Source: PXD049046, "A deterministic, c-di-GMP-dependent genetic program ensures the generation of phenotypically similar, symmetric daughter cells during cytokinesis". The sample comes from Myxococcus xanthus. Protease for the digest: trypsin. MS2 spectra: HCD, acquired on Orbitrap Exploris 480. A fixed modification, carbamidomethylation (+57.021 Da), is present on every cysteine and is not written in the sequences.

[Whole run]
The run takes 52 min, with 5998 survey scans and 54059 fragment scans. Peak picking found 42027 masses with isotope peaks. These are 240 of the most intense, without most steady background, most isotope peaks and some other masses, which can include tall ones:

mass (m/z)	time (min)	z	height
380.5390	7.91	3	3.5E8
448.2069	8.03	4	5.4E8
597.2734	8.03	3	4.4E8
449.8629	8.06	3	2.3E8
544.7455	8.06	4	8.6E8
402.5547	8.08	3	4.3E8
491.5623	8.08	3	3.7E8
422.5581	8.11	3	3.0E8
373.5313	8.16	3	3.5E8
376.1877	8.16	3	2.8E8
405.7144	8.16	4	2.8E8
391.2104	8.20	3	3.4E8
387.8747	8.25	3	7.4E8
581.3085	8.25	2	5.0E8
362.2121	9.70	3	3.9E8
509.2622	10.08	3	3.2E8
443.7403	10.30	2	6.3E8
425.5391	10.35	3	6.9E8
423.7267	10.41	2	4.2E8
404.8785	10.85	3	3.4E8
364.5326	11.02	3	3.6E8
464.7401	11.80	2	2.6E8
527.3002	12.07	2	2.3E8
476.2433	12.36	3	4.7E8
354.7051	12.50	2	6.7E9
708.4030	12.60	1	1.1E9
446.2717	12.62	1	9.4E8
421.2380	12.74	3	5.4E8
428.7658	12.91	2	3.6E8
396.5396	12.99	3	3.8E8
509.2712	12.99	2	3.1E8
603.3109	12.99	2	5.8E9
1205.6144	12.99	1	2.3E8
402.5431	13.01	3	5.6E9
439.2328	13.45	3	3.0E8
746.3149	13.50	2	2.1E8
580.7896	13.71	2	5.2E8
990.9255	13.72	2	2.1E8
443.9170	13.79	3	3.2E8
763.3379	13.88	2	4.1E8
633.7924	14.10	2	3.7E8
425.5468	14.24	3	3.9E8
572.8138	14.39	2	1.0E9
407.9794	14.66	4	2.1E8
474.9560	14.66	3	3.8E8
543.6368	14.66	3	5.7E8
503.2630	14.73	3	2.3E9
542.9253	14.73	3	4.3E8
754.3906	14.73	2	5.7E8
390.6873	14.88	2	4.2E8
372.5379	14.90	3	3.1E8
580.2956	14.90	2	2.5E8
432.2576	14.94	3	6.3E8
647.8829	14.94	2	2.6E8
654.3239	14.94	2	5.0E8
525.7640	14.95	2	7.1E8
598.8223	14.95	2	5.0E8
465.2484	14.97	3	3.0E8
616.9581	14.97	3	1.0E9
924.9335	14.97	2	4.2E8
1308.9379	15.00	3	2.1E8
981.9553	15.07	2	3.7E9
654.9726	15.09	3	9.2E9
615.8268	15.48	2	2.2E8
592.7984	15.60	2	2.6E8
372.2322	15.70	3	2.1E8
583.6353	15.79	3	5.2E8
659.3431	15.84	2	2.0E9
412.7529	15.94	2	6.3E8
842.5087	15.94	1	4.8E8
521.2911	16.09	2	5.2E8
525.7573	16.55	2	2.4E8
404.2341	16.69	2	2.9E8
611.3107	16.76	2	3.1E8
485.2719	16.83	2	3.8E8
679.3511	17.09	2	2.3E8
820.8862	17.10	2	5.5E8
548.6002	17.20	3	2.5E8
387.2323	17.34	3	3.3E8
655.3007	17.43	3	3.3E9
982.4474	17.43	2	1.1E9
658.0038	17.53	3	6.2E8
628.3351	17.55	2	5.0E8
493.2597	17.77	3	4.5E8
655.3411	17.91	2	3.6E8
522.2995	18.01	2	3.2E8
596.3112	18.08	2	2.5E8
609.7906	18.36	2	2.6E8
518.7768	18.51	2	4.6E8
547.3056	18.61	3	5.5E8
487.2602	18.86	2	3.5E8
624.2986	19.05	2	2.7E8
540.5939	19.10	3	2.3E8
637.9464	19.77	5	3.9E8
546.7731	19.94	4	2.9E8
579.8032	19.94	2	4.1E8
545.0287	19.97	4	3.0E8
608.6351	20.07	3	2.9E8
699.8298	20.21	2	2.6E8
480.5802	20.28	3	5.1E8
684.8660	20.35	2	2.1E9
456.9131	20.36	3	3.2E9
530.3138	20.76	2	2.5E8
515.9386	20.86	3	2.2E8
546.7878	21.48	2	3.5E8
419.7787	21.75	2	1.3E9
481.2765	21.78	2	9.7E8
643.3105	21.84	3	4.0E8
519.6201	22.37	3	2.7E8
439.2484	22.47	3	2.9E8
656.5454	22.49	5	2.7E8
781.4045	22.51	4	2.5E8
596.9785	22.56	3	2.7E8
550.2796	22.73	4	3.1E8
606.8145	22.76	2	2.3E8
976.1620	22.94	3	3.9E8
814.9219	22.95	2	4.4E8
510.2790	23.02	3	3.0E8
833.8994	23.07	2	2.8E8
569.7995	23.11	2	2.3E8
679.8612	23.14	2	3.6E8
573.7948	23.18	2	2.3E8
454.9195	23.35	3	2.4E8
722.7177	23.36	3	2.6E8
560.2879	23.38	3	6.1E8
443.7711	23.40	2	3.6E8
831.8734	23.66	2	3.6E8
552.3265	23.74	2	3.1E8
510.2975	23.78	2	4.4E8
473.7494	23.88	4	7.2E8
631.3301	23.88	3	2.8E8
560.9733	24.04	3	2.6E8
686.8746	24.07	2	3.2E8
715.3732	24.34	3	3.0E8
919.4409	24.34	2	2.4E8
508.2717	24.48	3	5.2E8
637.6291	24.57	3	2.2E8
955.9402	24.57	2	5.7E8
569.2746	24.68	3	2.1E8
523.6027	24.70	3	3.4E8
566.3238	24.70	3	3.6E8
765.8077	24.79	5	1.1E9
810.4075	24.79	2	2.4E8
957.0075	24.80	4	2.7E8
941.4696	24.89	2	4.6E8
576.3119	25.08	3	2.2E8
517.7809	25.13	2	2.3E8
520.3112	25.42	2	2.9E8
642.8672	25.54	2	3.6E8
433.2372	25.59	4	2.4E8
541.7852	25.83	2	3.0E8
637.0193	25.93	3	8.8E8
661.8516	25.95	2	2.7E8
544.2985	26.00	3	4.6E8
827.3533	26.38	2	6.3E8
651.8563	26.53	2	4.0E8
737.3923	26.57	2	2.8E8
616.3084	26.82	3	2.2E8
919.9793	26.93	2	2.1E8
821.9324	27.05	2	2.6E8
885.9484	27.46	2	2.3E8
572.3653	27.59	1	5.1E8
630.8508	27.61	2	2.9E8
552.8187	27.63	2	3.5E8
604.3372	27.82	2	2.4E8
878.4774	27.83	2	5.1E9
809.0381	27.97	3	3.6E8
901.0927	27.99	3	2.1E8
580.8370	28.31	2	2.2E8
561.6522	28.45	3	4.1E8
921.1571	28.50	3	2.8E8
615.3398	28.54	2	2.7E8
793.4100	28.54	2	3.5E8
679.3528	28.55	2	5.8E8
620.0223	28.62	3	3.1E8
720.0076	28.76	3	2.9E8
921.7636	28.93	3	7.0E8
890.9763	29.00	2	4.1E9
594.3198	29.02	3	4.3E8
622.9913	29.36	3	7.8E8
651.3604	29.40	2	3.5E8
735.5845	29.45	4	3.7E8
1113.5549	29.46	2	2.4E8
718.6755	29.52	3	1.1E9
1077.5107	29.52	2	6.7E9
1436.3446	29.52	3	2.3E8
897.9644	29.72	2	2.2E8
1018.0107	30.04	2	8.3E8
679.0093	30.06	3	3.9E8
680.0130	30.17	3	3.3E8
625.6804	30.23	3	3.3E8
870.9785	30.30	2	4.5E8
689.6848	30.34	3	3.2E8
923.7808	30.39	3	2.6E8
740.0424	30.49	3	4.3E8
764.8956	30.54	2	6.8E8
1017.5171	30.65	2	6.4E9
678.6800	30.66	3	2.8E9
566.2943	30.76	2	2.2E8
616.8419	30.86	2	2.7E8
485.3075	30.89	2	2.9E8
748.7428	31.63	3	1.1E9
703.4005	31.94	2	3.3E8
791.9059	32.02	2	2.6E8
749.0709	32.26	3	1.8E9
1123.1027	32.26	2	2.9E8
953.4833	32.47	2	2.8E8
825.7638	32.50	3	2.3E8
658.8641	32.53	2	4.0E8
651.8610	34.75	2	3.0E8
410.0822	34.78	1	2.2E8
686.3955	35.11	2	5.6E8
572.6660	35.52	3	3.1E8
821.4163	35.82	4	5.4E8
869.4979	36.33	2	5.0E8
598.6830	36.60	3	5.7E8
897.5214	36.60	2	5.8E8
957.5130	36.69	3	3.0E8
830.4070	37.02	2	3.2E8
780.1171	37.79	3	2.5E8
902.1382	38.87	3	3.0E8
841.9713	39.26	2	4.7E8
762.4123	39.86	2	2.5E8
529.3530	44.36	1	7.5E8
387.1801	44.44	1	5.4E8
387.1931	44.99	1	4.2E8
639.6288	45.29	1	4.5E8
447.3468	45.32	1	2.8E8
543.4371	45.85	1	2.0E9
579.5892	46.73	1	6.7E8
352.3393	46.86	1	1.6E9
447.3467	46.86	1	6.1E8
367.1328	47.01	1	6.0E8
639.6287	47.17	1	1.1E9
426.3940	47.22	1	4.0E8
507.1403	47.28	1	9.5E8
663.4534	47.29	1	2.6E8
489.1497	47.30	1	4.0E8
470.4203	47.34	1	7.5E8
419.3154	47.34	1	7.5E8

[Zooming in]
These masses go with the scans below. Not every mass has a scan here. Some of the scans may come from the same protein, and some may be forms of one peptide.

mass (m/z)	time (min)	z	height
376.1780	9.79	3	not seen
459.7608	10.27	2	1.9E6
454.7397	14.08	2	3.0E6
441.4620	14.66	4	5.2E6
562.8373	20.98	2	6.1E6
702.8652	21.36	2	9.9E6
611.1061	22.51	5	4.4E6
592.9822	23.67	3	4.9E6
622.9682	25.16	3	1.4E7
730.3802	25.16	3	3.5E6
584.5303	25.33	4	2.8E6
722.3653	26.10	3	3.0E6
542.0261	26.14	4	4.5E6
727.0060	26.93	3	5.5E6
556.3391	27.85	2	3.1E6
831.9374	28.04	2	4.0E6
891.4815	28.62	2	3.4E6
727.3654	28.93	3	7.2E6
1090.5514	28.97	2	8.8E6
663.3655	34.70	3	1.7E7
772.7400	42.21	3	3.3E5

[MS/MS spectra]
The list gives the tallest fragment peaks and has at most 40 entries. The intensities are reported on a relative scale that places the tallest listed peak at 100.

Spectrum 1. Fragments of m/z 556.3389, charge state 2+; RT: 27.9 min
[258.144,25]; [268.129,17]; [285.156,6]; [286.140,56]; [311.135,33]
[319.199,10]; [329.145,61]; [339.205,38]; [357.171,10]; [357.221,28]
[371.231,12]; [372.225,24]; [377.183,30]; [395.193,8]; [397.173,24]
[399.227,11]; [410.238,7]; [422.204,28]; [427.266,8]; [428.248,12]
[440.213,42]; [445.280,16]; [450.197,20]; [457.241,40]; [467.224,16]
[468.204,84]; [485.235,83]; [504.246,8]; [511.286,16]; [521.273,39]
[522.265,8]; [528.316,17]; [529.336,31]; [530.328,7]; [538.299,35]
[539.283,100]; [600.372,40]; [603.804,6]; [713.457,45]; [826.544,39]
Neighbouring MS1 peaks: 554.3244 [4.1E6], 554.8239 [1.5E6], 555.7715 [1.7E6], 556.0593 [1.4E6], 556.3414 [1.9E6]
Leading candidate: N[Deamidated]GILLAPITAK 95%
Protein: Glycine oxidase ThiO (BHS09_20830, A0AAE6KTJ2)
Assigned peaks: {"y3": 319.20, "y5": 529.34, "y6": 600.37, "y7": 713.46, "y8": 826.54, "b3": 286.14, "b4": 399.23, "b3-H2O": 268.13, "a3": 258.14, "a4": 371.23}

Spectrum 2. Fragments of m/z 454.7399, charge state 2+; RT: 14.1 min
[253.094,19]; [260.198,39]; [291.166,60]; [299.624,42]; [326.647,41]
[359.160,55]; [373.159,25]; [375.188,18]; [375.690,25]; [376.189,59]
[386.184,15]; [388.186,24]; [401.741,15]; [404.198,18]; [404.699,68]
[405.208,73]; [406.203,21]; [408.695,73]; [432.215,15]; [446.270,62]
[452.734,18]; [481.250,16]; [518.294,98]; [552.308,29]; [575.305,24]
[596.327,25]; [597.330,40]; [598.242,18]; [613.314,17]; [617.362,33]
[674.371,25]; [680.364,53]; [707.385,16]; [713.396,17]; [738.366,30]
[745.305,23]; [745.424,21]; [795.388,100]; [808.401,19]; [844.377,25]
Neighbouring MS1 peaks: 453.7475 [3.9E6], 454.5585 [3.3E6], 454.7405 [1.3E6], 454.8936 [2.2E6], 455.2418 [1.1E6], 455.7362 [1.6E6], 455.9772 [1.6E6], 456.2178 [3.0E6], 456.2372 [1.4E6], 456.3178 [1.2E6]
Leading candidate: EVGAYELK 90%
Protein: Adenylate/guanylate cyclase domain protein (MXAN_4188, Q1D4R0)
Assigned peaks: {"y2": 260.20, "y4": 552.31, "y6": 680.36}
Another precursor seems to contribute: GKHCDFVINSGK, 3+, precursor 454.56. Ions: y3 291.17, y4 405.21, y5 518.29, b5 598.24, y6 617.36, b6 745.31, b7 844.38

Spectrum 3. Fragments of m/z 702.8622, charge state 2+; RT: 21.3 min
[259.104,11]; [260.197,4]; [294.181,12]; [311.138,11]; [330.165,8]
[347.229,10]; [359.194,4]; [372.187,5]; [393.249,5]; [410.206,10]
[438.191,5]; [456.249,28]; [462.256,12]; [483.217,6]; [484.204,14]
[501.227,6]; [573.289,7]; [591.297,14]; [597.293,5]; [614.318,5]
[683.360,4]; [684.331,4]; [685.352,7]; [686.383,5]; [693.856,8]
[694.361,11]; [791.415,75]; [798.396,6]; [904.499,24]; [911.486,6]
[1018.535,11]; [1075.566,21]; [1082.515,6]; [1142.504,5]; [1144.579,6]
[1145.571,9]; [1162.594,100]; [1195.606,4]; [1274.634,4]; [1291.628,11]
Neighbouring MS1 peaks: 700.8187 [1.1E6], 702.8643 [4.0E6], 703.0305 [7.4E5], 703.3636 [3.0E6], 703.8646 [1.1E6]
Leading candidate: LESGNLSLEDSLK 99%
Protein: Exodeoxyribonuclease 7 small subunit (xseB, A0A7Y4ID18)
Assigned peaks: {"y2": 260.20, "y3": 347.23, "y4": 462.26, "y5": 591.30, "y7": 791.42, "y8": 904.50, "y9": 1018.54, "y10": 1075.57, "y11": 1162.59, "y12": 1291.63, "b3": 330.17, "b5": 501.23, "b6": 614.32, "y5-H2O": 573.29, "y11-H2O": 1144.58, "y11-NH3": 1145.57, "b5-H2O": 483.22, "b5-NH3": 484.20, "b6-NH3": 597.29, "precursor-H2O²⁺": 693.86, "int SGN": 259.10, "int SGNL": 372.19, "precursor-H2O²⁺+i": 694.36}

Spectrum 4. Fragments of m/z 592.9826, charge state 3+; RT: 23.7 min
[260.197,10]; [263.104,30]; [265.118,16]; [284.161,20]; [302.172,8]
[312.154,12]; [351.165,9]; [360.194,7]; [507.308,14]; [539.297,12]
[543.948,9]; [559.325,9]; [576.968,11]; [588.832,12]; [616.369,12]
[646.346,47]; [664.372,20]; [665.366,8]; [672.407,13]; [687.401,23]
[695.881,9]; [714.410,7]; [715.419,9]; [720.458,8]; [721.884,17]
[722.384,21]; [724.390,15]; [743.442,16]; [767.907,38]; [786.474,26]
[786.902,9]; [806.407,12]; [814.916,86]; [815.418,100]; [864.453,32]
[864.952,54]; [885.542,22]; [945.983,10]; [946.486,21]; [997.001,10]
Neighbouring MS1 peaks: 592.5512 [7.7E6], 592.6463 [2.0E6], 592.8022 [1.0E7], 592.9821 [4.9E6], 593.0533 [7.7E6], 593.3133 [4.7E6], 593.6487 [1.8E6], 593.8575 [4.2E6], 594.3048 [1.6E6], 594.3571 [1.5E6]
Leading candidate: ELSGVDVAYRPCGILK 90%
Protein: Glycine oxidase ThiO (BHS09_20830, A0AAE6KTJ2)
Assigned peaks: {"y2": 260.20, "y9²⁺": 539.30, "y10²⁺": 588.83, "y11²⁺": 646.35, "y12²⁺": 695.88, "y13²⁺": 724.39, "y14²⁺": 767.91, "b3-H2O": 312.15, "a3": 302.17}
Another precursor seems to contribute: STIVVAGIGIEK, 2+, precursor 593.86. Ions: y6 616.37, y7 687.40, y8 786.47, y9 885.54

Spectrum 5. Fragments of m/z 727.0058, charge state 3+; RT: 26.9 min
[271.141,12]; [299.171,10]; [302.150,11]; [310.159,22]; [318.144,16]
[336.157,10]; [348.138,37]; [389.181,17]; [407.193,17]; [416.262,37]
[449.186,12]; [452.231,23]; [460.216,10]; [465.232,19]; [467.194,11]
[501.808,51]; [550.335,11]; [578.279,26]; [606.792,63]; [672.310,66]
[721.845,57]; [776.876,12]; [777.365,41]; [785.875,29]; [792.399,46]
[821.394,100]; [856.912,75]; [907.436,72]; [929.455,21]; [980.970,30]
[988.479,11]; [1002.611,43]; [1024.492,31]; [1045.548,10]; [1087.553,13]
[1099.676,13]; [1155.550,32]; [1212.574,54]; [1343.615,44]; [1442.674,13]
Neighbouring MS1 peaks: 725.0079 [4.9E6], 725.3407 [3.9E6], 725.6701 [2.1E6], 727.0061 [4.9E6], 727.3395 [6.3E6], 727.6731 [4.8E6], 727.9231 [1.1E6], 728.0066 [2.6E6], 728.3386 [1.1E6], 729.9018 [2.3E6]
Leading candidate: MSFTAAQVMGPEHGGFDGALR 99%
Protein: DUF2378 family protein (HNV28_17455, A0A7Y4M965)
Assigned peaks: {"y4": 416.26, "y8": 792.40, "y9": 929.46, "y9²⁺": 465.23, "y11": 1155.55, "y11²⁺": 578.28, "y12": 1212.57, "y12²⁺": 606.79, "y13": 1343.62, "y13²⁺": 672.31, "y14": 1442.67, "y14²⁺": 721.85, "y15²⁺": 785.88, "y16²⁺": 821.39, "y17²⁺": 856.91, "y18²⁺": 907.44, "y19²⁺": 980.97, "y20²⁺": 1024.49, "b4": 467.19, "y15-H2O²⁺": 776.88, "y15-NH3²⁺": 777.37, "b3-H2O": 348.14, "b4-H2O": 449.19, "int AAQ": 271.14, "int AQV": 299.17, "int SFT-H2O": 318.14, "int SFT": 336.16, "int SFTA": 407.19}

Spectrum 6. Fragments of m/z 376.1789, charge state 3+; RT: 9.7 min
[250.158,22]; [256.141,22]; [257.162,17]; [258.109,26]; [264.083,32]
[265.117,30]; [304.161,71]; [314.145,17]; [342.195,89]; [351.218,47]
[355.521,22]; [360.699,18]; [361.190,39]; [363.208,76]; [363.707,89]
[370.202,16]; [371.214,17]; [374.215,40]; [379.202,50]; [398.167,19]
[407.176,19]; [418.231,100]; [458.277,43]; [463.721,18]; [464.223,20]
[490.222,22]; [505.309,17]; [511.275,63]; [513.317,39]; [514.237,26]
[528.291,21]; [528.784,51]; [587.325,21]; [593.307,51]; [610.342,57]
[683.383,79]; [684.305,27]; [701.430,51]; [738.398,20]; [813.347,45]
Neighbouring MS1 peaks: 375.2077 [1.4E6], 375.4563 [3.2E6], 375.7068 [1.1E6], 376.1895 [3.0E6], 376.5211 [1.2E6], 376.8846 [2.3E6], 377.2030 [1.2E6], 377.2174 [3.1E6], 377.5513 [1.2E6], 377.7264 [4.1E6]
Leading candidate: CMPQVHGAAR 99%
Protein: Histidine ammonia-lyase (hutH, Q1D6R1)
Assigned peaks: {"y4": 374.22, "y5": 511.28, "y5²⁺": 256.14, "y6": 610.34, "y7": 738.40, "y8²⁺": 418.23, "y7-NH3²⁺": 361.19, "a2": 264.08}

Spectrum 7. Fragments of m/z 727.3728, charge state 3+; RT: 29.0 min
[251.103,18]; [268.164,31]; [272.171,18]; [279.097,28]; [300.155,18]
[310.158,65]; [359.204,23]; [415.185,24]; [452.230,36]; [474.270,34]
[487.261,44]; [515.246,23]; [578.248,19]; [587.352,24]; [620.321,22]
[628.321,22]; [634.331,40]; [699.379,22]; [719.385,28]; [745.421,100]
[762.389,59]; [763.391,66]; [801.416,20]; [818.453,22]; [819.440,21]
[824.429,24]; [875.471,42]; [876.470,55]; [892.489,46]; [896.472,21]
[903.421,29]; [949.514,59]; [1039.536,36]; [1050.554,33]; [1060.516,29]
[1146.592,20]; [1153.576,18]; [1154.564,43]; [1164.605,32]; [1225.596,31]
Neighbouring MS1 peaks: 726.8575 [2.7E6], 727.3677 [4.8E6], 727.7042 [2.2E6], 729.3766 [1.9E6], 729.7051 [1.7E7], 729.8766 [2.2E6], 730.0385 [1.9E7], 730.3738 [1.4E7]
Leading candidate: VAAGDTPAYGINTGFGTLAEVR 90%
Protein: Histidine ammonia-lyase (hutH, Q1D6R1)
Assigned peaks: {"y4": 474.27, "y5": 587.35, "y7": 745.42, "y8": 892.49, "y9": 949.51, "y10": 1050.55, "y11": 1164.61, "b6": 515.25, "b10": 903.42, "y8-NH3": 875.47, "y11-H2O": 1146.59, "y16-H2O²⁺": 824.43}
Another precursor seems to contribute: DLADYIQFGASPR, 2+, precursor 726.86. Ions: y2 272.17, b3 300.16, y3 359.20, b4 415.19, y5 487.26, b5 578.25, y6 634.33, y7 762.39

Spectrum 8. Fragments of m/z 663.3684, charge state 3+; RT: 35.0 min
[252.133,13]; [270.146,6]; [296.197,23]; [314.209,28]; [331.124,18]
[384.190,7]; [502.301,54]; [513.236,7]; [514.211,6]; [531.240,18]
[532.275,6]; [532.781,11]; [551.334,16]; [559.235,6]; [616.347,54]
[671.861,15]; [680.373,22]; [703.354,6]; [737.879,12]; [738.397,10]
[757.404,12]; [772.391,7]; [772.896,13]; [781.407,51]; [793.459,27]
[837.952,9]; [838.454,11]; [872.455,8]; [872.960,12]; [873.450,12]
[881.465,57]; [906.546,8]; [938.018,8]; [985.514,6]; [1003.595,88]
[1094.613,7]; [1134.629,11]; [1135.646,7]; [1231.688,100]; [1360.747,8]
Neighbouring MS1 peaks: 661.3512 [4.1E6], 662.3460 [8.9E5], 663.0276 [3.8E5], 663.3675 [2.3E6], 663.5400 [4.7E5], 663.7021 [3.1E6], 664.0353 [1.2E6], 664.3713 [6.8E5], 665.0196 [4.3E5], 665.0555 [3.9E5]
Leading candidate: LLSLSNEPMPLLETFKR 99%
Protein: Cell division protein FtsZ (ftsZ, A0AAE6G4L7)
Assigned peaks: {"y4": 551.33, "y5": 680.37, "y6": 793.46, "y7": 906.55, "y8": 1003.60, "y8²⁺": 502.30, "y9": 1134.63, "y10": 1231.69, "y10²⁺": 616.35, "y11": 1360.75, "y12²⁺": 737.88, "y13²⁺": 781.41, "y14²⁺": 837.95, "y15²⁺": 881.47, "y16²⁺": 938.02, "b3": 314.21, "b7": 757.40, "b9": 985.51, "y11-H2O²⁺": 671.86, "y13-H2O²⁺": 772.39, "y13-NH3²⁺": 772.90, "y15-H2O²⁺": 872.46, "y15-NH3²⁺": 872.96, "b3-H2O": 296.20, "int SNE": 331.12, "y14²⁺+i": 838.45}

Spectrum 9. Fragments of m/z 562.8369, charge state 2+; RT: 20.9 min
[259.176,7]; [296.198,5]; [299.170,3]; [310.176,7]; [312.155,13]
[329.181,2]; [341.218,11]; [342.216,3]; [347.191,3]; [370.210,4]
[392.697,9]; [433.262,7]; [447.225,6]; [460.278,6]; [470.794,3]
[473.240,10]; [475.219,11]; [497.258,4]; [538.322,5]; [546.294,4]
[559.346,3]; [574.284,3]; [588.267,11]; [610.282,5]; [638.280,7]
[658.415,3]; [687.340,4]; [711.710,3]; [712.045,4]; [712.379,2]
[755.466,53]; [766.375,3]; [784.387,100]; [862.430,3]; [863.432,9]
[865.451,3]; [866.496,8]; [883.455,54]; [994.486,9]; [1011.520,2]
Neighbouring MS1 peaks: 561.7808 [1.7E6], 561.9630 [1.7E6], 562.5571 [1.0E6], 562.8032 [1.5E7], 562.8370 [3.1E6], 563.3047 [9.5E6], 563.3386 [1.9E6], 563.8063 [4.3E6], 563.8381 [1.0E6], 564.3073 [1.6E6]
Leading candidate: AGLQPVVLEAK 99%
Protein: Histidine ammonia-lyase (hutH, Q1D6R1)
Assigned peaks: {"y3": 347.19, "y4": 460.28, "y5": 559.35, "y6": 658.42, "y7": 755.47, "b4": 370.21, "y3-H2O": 329.18, "y8-NH3": 866.50, "y8-H2O²⁺": 433.26, "a4": 342.22, "int PVV": 296.20, "int GLQ": 299.17, "int PVVLE": 538.32}
Another precursor seems to contribute: LQVPVDYYK, 2+, precursor 562.80. Ions: y2 310.18, b3 341.22, y3 473.24, y4 588.27, y5 687.34, y6 784.39, y7 883.46, y8 1011.52

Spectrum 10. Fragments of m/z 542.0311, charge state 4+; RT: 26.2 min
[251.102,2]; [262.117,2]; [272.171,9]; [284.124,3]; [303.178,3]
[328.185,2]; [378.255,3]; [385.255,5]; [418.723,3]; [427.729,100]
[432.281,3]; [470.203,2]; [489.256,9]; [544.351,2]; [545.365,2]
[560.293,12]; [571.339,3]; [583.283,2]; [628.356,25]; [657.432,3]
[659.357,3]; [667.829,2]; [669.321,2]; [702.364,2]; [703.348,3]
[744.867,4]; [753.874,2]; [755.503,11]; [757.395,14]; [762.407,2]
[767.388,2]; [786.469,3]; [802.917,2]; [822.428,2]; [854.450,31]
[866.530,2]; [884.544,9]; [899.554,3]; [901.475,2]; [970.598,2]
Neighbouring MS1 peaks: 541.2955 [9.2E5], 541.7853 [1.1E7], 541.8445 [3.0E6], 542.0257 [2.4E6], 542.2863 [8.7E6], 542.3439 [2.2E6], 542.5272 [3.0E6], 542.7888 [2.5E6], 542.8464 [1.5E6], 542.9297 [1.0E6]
Leading candidate: VAFNEASLHHLDATVAWQR 90%
Protein: Glycine oxidase ThiO (BHS09_20830, A0AAE6KTJ2)
Assigned peaks: {"y2": 303.18, "y3": 489.26, "y4": 560.29, "y5": 659.36, "y13²⁺": 767.39, "y14²⁺": 802.92, "b12²⁺": 667.83, "b13²⁺": 703.35, "b14²⁺": 753.87, "b14-H2O²⁺": 744.87}
Another precursor seems to contribute: DLPEGWIPR, 2+, precursor 541.78. Ions: y2 272.17, y3 385.26, y5 628.36, y6 757.40, y7 854.45

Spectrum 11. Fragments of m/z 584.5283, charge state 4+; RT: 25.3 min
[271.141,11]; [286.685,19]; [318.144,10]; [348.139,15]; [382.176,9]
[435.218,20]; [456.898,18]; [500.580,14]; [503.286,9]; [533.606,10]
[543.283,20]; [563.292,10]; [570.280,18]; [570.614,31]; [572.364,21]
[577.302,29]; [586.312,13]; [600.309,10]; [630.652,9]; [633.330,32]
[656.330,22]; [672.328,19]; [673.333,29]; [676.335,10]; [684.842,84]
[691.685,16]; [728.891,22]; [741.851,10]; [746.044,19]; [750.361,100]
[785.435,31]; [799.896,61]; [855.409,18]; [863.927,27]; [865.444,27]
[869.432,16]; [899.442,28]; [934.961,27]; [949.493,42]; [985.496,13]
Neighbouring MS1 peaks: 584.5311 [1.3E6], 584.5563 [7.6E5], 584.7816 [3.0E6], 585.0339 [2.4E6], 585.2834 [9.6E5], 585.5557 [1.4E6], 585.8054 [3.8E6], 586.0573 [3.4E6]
Against scan 5, this peptide measures about 156.09 Da heavier. Shifted by that mass, divided by the ion's charge: that scan's y4 to 572.36 (y5 here), y9²⁺ to 543.28 (y10²⁺ here), y11²⁺ to 656.33 (y12²⁺ here), y12²⁺ to 684.84 (y13²⁺ here), y13²⁺ to 750.36 (y14²⁺ here).
Leading candidate: MSFTAAQVMGPEHGGFDGALRR 90%
Protein: DUF2378 family protein (HNV28_17455, A0A7Y4M965)
Assigned peaks: {"y5": 572.36, "y5²⁺": 286.69, "y10²⁺": 543.28, "y12²⁺": 656.33, "y13²⁺": 684.84, "y13³⁺": 456.90, "y14²⁺": 750.36, "y14³⁺": 500.58, "y15²⁺": 799.90, "y15³⁺": 533.61, "y16²⁺": 863.93, "y17²⁺": 899.44, "y18²⁺": 934.96, "y19²⁺": 985.50, "y13-NH3²⁺": 676.34, "y14-NH3²⁺": 741.85, "y16-NH3²⁺": 855.41, "b3-H2O": 348.14, "int AAQ": 271.14}

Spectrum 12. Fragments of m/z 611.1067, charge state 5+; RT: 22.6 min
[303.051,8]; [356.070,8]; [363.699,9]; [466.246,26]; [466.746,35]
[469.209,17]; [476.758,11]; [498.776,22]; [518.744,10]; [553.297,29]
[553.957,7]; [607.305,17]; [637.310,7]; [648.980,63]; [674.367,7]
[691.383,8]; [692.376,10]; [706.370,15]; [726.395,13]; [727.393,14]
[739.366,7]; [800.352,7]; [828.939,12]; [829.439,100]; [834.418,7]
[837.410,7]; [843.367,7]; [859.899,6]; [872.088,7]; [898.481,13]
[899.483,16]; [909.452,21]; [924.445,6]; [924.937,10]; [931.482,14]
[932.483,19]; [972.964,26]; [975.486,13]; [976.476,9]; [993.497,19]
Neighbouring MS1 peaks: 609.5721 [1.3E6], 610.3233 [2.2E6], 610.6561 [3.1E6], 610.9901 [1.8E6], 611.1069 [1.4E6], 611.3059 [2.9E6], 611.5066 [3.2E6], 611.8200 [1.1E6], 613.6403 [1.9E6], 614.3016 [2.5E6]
Leading candidate: VLSHPASVDSIPSSAGREDHVSMGMTAALK with an M+1 precursor 90%
Protein: Histidine ammonia-lyase (hutH, Q1D6R1)
Assigned peaks: {"y7": 691.38, "y9": 909.45, "y16²⁺": 837.41, "y18²⁺": 924.45, "y19²⁺": 972.96, "y19³⁺": 648.98, "y26³⁺": 872.09, "b7": 692.38, "b10": 993.50, "b7-H2O": 674.37, "b10-H2O": 975.49, "precursor-H2O⁵⁺": 607.31}

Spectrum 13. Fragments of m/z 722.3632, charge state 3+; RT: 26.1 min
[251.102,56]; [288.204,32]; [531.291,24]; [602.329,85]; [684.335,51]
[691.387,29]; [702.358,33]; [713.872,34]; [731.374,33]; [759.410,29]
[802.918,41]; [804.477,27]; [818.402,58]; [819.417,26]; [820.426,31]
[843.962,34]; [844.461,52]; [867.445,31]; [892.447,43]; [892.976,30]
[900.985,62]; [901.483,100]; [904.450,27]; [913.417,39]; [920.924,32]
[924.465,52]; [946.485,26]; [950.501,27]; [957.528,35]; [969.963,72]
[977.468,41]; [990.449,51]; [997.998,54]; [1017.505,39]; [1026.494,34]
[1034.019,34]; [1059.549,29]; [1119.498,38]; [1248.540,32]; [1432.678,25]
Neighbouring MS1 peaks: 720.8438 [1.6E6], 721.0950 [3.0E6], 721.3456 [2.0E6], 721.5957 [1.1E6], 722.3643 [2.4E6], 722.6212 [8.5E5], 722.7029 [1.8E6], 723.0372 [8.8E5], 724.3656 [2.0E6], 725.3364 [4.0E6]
Leading candidate: VAFNEASLHHLDATVAWQR 90%
Protein: Glycine oxidase ThiO (BHS09_20830, A0AAE6KTJ2)
Assigned peaks: {"y8": 946.49, "y9": 1059.55, "y14²⁺": 802.92, "y15²⁺": 867.45, "y16²⁺": 924.47, "y17²⁺": 998.00}

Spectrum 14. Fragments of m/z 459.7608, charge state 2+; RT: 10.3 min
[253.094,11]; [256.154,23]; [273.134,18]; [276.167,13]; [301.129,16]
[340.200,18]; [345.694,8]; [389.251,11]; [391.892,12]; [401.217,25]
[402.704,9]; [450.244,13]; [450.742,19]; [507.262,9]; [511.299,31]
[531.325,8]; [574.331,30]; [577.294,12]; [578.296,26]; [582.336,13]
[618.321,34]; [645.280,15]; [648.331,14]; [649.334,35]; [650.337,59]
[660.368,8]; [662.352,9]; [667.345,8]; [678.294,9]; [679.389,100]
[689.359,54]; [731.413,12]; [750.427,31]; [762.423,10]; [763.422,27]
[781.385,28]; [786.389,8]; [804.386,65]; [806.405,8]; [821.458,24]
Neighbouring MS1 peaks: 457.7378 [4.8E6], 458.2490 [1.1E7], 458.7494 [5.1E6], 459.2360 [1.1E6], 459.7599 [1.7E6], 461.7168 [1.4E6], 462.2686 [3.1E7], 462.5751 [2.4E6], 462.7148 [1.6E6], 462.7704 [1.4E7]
Leading candidate: PAAPAPAAPR 99%
Protein: Exodeoxyribonuclease 7 small subunit (xseB, A0A7Y4ID18)
Assigned peaks: {"y5": 511.30, "y5²⁺": 256.15, "y6": 582.34, "y7": 679.39, "y7²⁺": 340.20, "y8": 750.43, "y9": 821.46}

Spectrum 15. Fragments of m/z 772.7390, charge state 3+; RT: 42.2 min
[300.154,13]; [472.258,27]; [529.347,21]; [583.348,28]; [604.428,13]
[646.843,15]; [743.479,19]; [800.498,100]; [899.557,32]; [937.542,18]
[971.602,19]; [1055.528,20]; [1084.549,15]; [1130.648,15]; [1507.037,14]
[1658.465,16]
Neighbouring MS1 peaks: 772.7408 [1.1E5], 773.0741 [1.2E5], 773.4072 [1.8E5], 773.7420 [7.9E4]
Leading candidate: EGLALVN[Deamidated]GTQAMCAVGTLLQLR 85%; EGLALVNGTQ[Deamidated]AMCAVGTLLQLR 5%
Protein: Histidine ammonia-lyase (hutH, Q1D6R1)
Assigned peaks for the first candidate: {"y4": 529.35, "y6": 743.48, "y7": 800.50, "y8": 899.56, "y10": 1130.65, "b3": 300.15, "b6": 583.35, "b11": 1055.53}

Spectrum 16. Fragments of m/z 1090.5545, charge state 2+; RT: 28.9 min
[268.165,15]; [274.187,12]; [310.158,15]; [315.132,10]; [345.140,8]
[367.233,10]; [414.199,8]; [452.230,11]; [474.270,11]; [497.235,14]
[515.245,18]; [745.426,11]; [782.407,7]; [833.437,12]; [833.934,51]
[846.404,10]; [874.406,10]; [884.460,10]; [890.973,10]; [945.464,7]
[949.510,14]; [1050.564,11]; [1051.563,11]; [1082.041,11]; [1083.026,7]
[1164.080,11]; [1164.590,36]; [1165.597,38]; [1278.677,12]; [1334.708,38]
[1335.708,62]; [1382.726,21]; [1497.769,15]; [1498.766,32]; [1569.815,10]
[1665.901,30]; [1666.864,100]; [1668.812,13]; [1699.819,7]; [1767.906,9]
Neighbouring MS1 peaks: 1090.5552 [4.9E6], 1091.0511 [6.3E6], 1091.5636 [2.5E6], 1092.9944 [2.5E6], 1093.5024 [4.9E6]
The same neutral mass as scan 7, at another charge and at about the same time. The peaks in common include that scan's b6, y4, y7, y9, y10 and y11.
Leading candidate: VAAGDTPAYGINTGFGTLAEVR 90%
Protein: Histidine ammonia-lyase (hutH, Q1D6R1)
Assigned peaks: {"y2": 274.19, "y4": 474.27, "y7": 745.43, "y9": 949.51, "y10": 1050.56, "y11": 1164.59, "y13": 1334.71, "y14": 1497.77, "y16²⁺": 833.44, "b5": 414.20, "b6": 515.25, "b9": 846.40, "b6-H2O": 497.24, "precursor-NH3²⁺": 1082.04, "int AAGD": 315.13, "int AGDT": 345.14, "y10+i": 1051.56, "y11+i": 1165.60}

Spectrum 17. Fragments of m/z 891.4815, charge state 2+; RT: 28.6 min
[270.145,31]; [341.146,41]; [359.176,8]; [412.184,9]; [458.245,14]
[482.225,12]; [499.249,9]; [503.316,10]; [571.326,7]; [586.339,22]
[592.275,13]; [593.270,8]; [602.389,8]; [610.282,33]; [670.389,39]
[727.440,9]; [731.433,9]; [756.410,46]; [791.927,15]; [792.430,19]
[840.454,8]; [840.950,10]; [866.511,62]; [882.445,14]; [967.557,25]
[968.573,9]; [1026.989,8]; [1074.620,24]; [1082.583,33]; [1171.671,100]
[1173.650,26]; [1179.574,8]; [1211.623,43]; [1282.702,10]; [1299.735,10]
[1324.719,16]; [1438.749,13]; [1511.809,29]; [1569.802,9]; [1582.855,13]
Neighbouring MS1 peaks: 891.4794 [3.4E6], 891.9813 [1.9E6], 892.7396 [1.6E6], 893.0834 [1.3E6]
Leading candidate: IVMNLEDTPVPVAEVR 90%
Protein: tRNA nuclease CdiA C-terminal domain-containing protein (MXAN_1899, Q1DB29)
Assigned peaks: {"y6": 670.39, "y8": 866.51, "y9": 967.56, "y10": 1082.58, "y11": 1211.62, "y12": 1324.72, "y13": 1438.75, "y14": 1569.80, "b4": 458.25, "b5": 571.33, "int MNL": 359.18}
Another precursor seems to contribute: TPAPDQPPFVEVGSIVK, 2+, precursor 890.98. Ions: b3 270.15, b5 482.23, y5 503.32, y6 602.39, b6 610.28, y7 731.43, y10 1074.62, y11 1171.67, b11 1179.57, y12 1299.74, y14 1511.81, y15 1582.86

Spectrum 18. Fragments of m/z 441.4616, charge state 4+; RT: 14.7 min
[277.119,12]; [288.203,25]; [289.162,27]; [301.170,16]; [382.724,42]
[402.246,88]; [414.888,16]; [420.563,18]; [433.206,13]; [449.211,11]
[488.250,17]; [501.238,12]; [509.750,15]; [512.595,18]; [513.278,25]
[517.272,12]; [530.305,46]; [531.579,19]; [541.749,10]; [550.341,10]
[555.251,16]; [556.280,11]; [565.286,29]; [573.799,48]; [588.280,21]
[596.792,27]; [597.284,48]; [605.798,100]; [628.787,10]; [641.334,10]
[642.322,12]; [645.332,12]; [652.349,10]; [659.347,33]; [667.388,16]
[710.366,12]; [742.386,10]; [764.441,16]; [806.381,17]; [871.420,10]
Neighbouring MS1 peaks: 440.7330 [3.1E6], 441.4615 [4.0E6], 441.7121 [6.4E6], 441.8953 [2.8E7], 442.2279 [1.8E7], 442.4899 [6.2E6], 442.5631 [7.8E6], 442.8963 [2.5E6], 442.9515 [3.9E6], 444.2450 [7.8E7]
Leading candidate: AVGAAHFPDDHQLDNR 90%
Protein: Glycine oxidase ThiO (BHS09_20830, A0AAE6KTJ2)
Assigned peaks: {"y2": 289.16, "y4": 517.27, "y5": 645.33, "y7²⁺": 449.21, "y9²⁺": 555.25, "y10²⁺": 628.79, "y14³⁺": 531.58, "precursor³⁺": 588.28}
Another precursor seems to contribute: IKFEM[Oxidation]EQNLR, 3+, precursor 441.89. Ions: y2 288.20, y3 402.25, y4 530.31, y5 659.35, y6 806.38

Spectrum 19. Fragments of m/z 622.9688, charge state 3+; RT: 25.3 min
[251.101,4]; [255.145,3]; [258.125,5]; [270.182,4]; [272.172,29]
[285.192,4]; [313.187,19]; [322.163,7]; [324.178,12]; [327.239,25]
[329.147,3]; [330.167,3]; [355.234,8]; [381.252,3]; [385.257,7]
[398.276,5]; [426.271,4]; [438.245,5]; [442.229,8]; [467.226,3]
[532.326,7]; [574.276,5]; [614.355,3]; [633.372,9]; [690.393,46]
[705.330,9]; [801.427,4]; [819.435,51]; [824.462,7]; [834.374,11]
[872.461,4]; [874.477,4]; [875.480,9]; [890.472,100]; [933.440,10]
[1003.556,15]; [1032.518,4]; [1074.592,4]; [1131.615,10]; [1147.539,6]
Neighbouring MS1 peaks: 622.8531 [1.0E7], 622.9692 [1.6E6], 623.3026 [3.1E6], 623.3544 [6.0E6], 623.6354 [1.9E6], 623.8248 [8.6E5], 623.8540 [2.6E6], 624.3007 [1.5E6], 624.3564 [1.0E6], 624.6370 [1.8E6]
Leading candidate: no reliable match

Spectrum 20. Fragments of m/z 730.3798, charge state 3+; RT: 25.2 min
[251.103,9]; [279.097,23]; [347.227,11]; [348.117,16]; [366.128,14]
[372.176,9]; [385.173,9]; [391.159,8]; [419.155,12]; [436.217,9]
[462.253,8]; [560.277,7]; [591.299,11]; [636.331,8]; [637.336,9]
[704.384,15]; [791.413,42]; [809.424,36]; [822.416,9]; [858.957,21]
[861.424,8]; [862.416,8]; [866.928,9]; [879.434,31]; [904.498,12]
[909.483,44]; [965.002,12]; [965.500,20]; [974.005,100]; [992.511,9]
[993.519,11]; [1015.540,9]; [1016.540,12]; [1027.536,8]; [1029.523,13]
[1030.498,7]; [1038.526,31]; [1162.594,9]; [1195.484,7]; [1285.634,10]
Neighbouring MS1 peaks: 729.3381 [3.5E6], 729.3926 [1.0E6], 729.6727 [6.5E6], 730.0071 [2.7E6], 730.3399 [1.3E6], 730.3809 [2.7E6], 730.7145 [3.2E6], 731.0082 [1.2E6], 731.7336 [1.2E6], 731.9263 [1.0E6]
Relative to scan 3, this peptide measures about 784.41 Da heavier. Recurring here: that scan's y3, y4, y5, y7, y8 and y11. Shifted by that mass: scan 3's b5 to 1285.63 (b12 here).
Leading candidate: LEETVGRLESGNLSLEDSLK 99%
Protein: Exodeoxyribonuclease 7 small subunit (xseB, A0A7Y4ID18)
Assigned peaks: {"y3": 347.23, "y4": 462.25, "y5": 591.30, "y6": 704.38, "y7": 791.41, "y8": 904.50, "y11": 1162.59, "y15²⁺": 809.42, "y16²⁺": 858.96, "y17²⁺": 909.48, "y18²⁺": 974.01, "y19²⁺": 1038.53, "b3": 372.18, "b9": 1027.54, "b12": 1285.63, "y18-H2O²⁺": 965.00, "y19-H2O²⁺": 1029.52, "y18-H2O²⁺+i": 965.50}

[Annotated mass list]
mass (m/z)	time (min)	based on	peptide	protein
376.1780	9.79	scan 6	CMPQVHGAAR	hutH
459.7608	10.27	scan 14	PAAPAPAAPR	xseB
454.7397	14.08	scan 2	EVGAYELK	Adenylate/guanylate cyclase domain protein (Q1D4R0)
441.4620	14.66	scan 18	AVGAAHFPDDHQLDNR	Glycine oxidase ThiO (A0AAE6KTJ2)
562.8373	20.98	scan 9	AGLQPVVLEAK	hutH
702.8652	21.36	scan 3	LESGNLSLEDSLK	xseB
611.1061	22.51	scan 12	VLSHPASVDSIPSSAGREDHVSMGMTAALK with an M+1 precursor	hutH
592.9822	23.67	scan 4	ELSGVDVAYRPCGILK	Glycine oxidase ThiO (A0AAE6KTJ2)
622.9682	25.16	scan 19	unknown	-
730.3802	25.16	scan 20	LEETVGRLESGNLSLEDSLK	xseB
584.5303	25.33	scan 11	MSFTAAQVMGPEHGGFDGALRR	DUF2378 family protein (A0A7Y4M965)
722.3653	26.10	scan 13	VAFNEASLHHLDATVAWQR	Glycine oxidase ThiO (A0AAE6KTJ2)
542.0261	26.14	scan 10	VAFNEASLHHLDATVAWQR	Glycine oxidase ThiO (A0AAE6KTJ2)
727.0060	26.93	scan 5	MSFTAAQVMGPEHGGFDGALR	DUF2378 family protein (A0A7Y4M965)
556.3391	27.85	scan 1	N[Deamidated]GILLAPITAK	Glycine oxidase ThiO (A0AAE6KTJ2)
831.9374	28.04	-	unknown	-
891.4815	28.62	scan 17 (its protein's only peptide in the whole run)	IVMNLEDTPVPVAEVR	tRNA nuclease CdiA C-terminal domain-containing protein (Q1DB29) (rests on one peptide)
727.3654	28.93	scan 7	VAAGDTPAYGINTGFGTLAEVR	hutH
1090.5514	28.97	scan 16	VAAGDTPAYGINTGFGTLAEVR	hutH
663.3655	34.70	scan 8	LLSLSNEPMPLLETFKR	ftsZ
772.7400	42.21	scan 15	EGLALVN[Deamidated]GTQAMCAVGTLLQLR	hutH

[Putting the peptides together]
- Scans 1, 4, 10, 13 and 18: 4 peptides of Glycine oxidase ThiO (BHS09_20830, A0AAE6KTJ2). These scans cover residues 81-115, 140-155 and 333-343 of its 372 residues.
- Scans 3, 14 and 20: 3 peptides of Exodeoxyribonuclease 7 small subunit (xseB, A0A7Y4ID18). These scans cover residues 31-50 and 95-104 of its 118 residues.
- Scans 5 and 11: 2 peptides of DUF2378 family protein (HNV28_17455, A0A7Y4M965). These scans cover residues 72-93 of its 198 residues.
- Scans 6, 7, 9, 12, 15 and 16: 5 peptides of Histidine ammonia-lyase (hutH, Q1D6R1). These scans cover residues 48-69, 181-213, 286-295 and 399-428 of its 508 residues.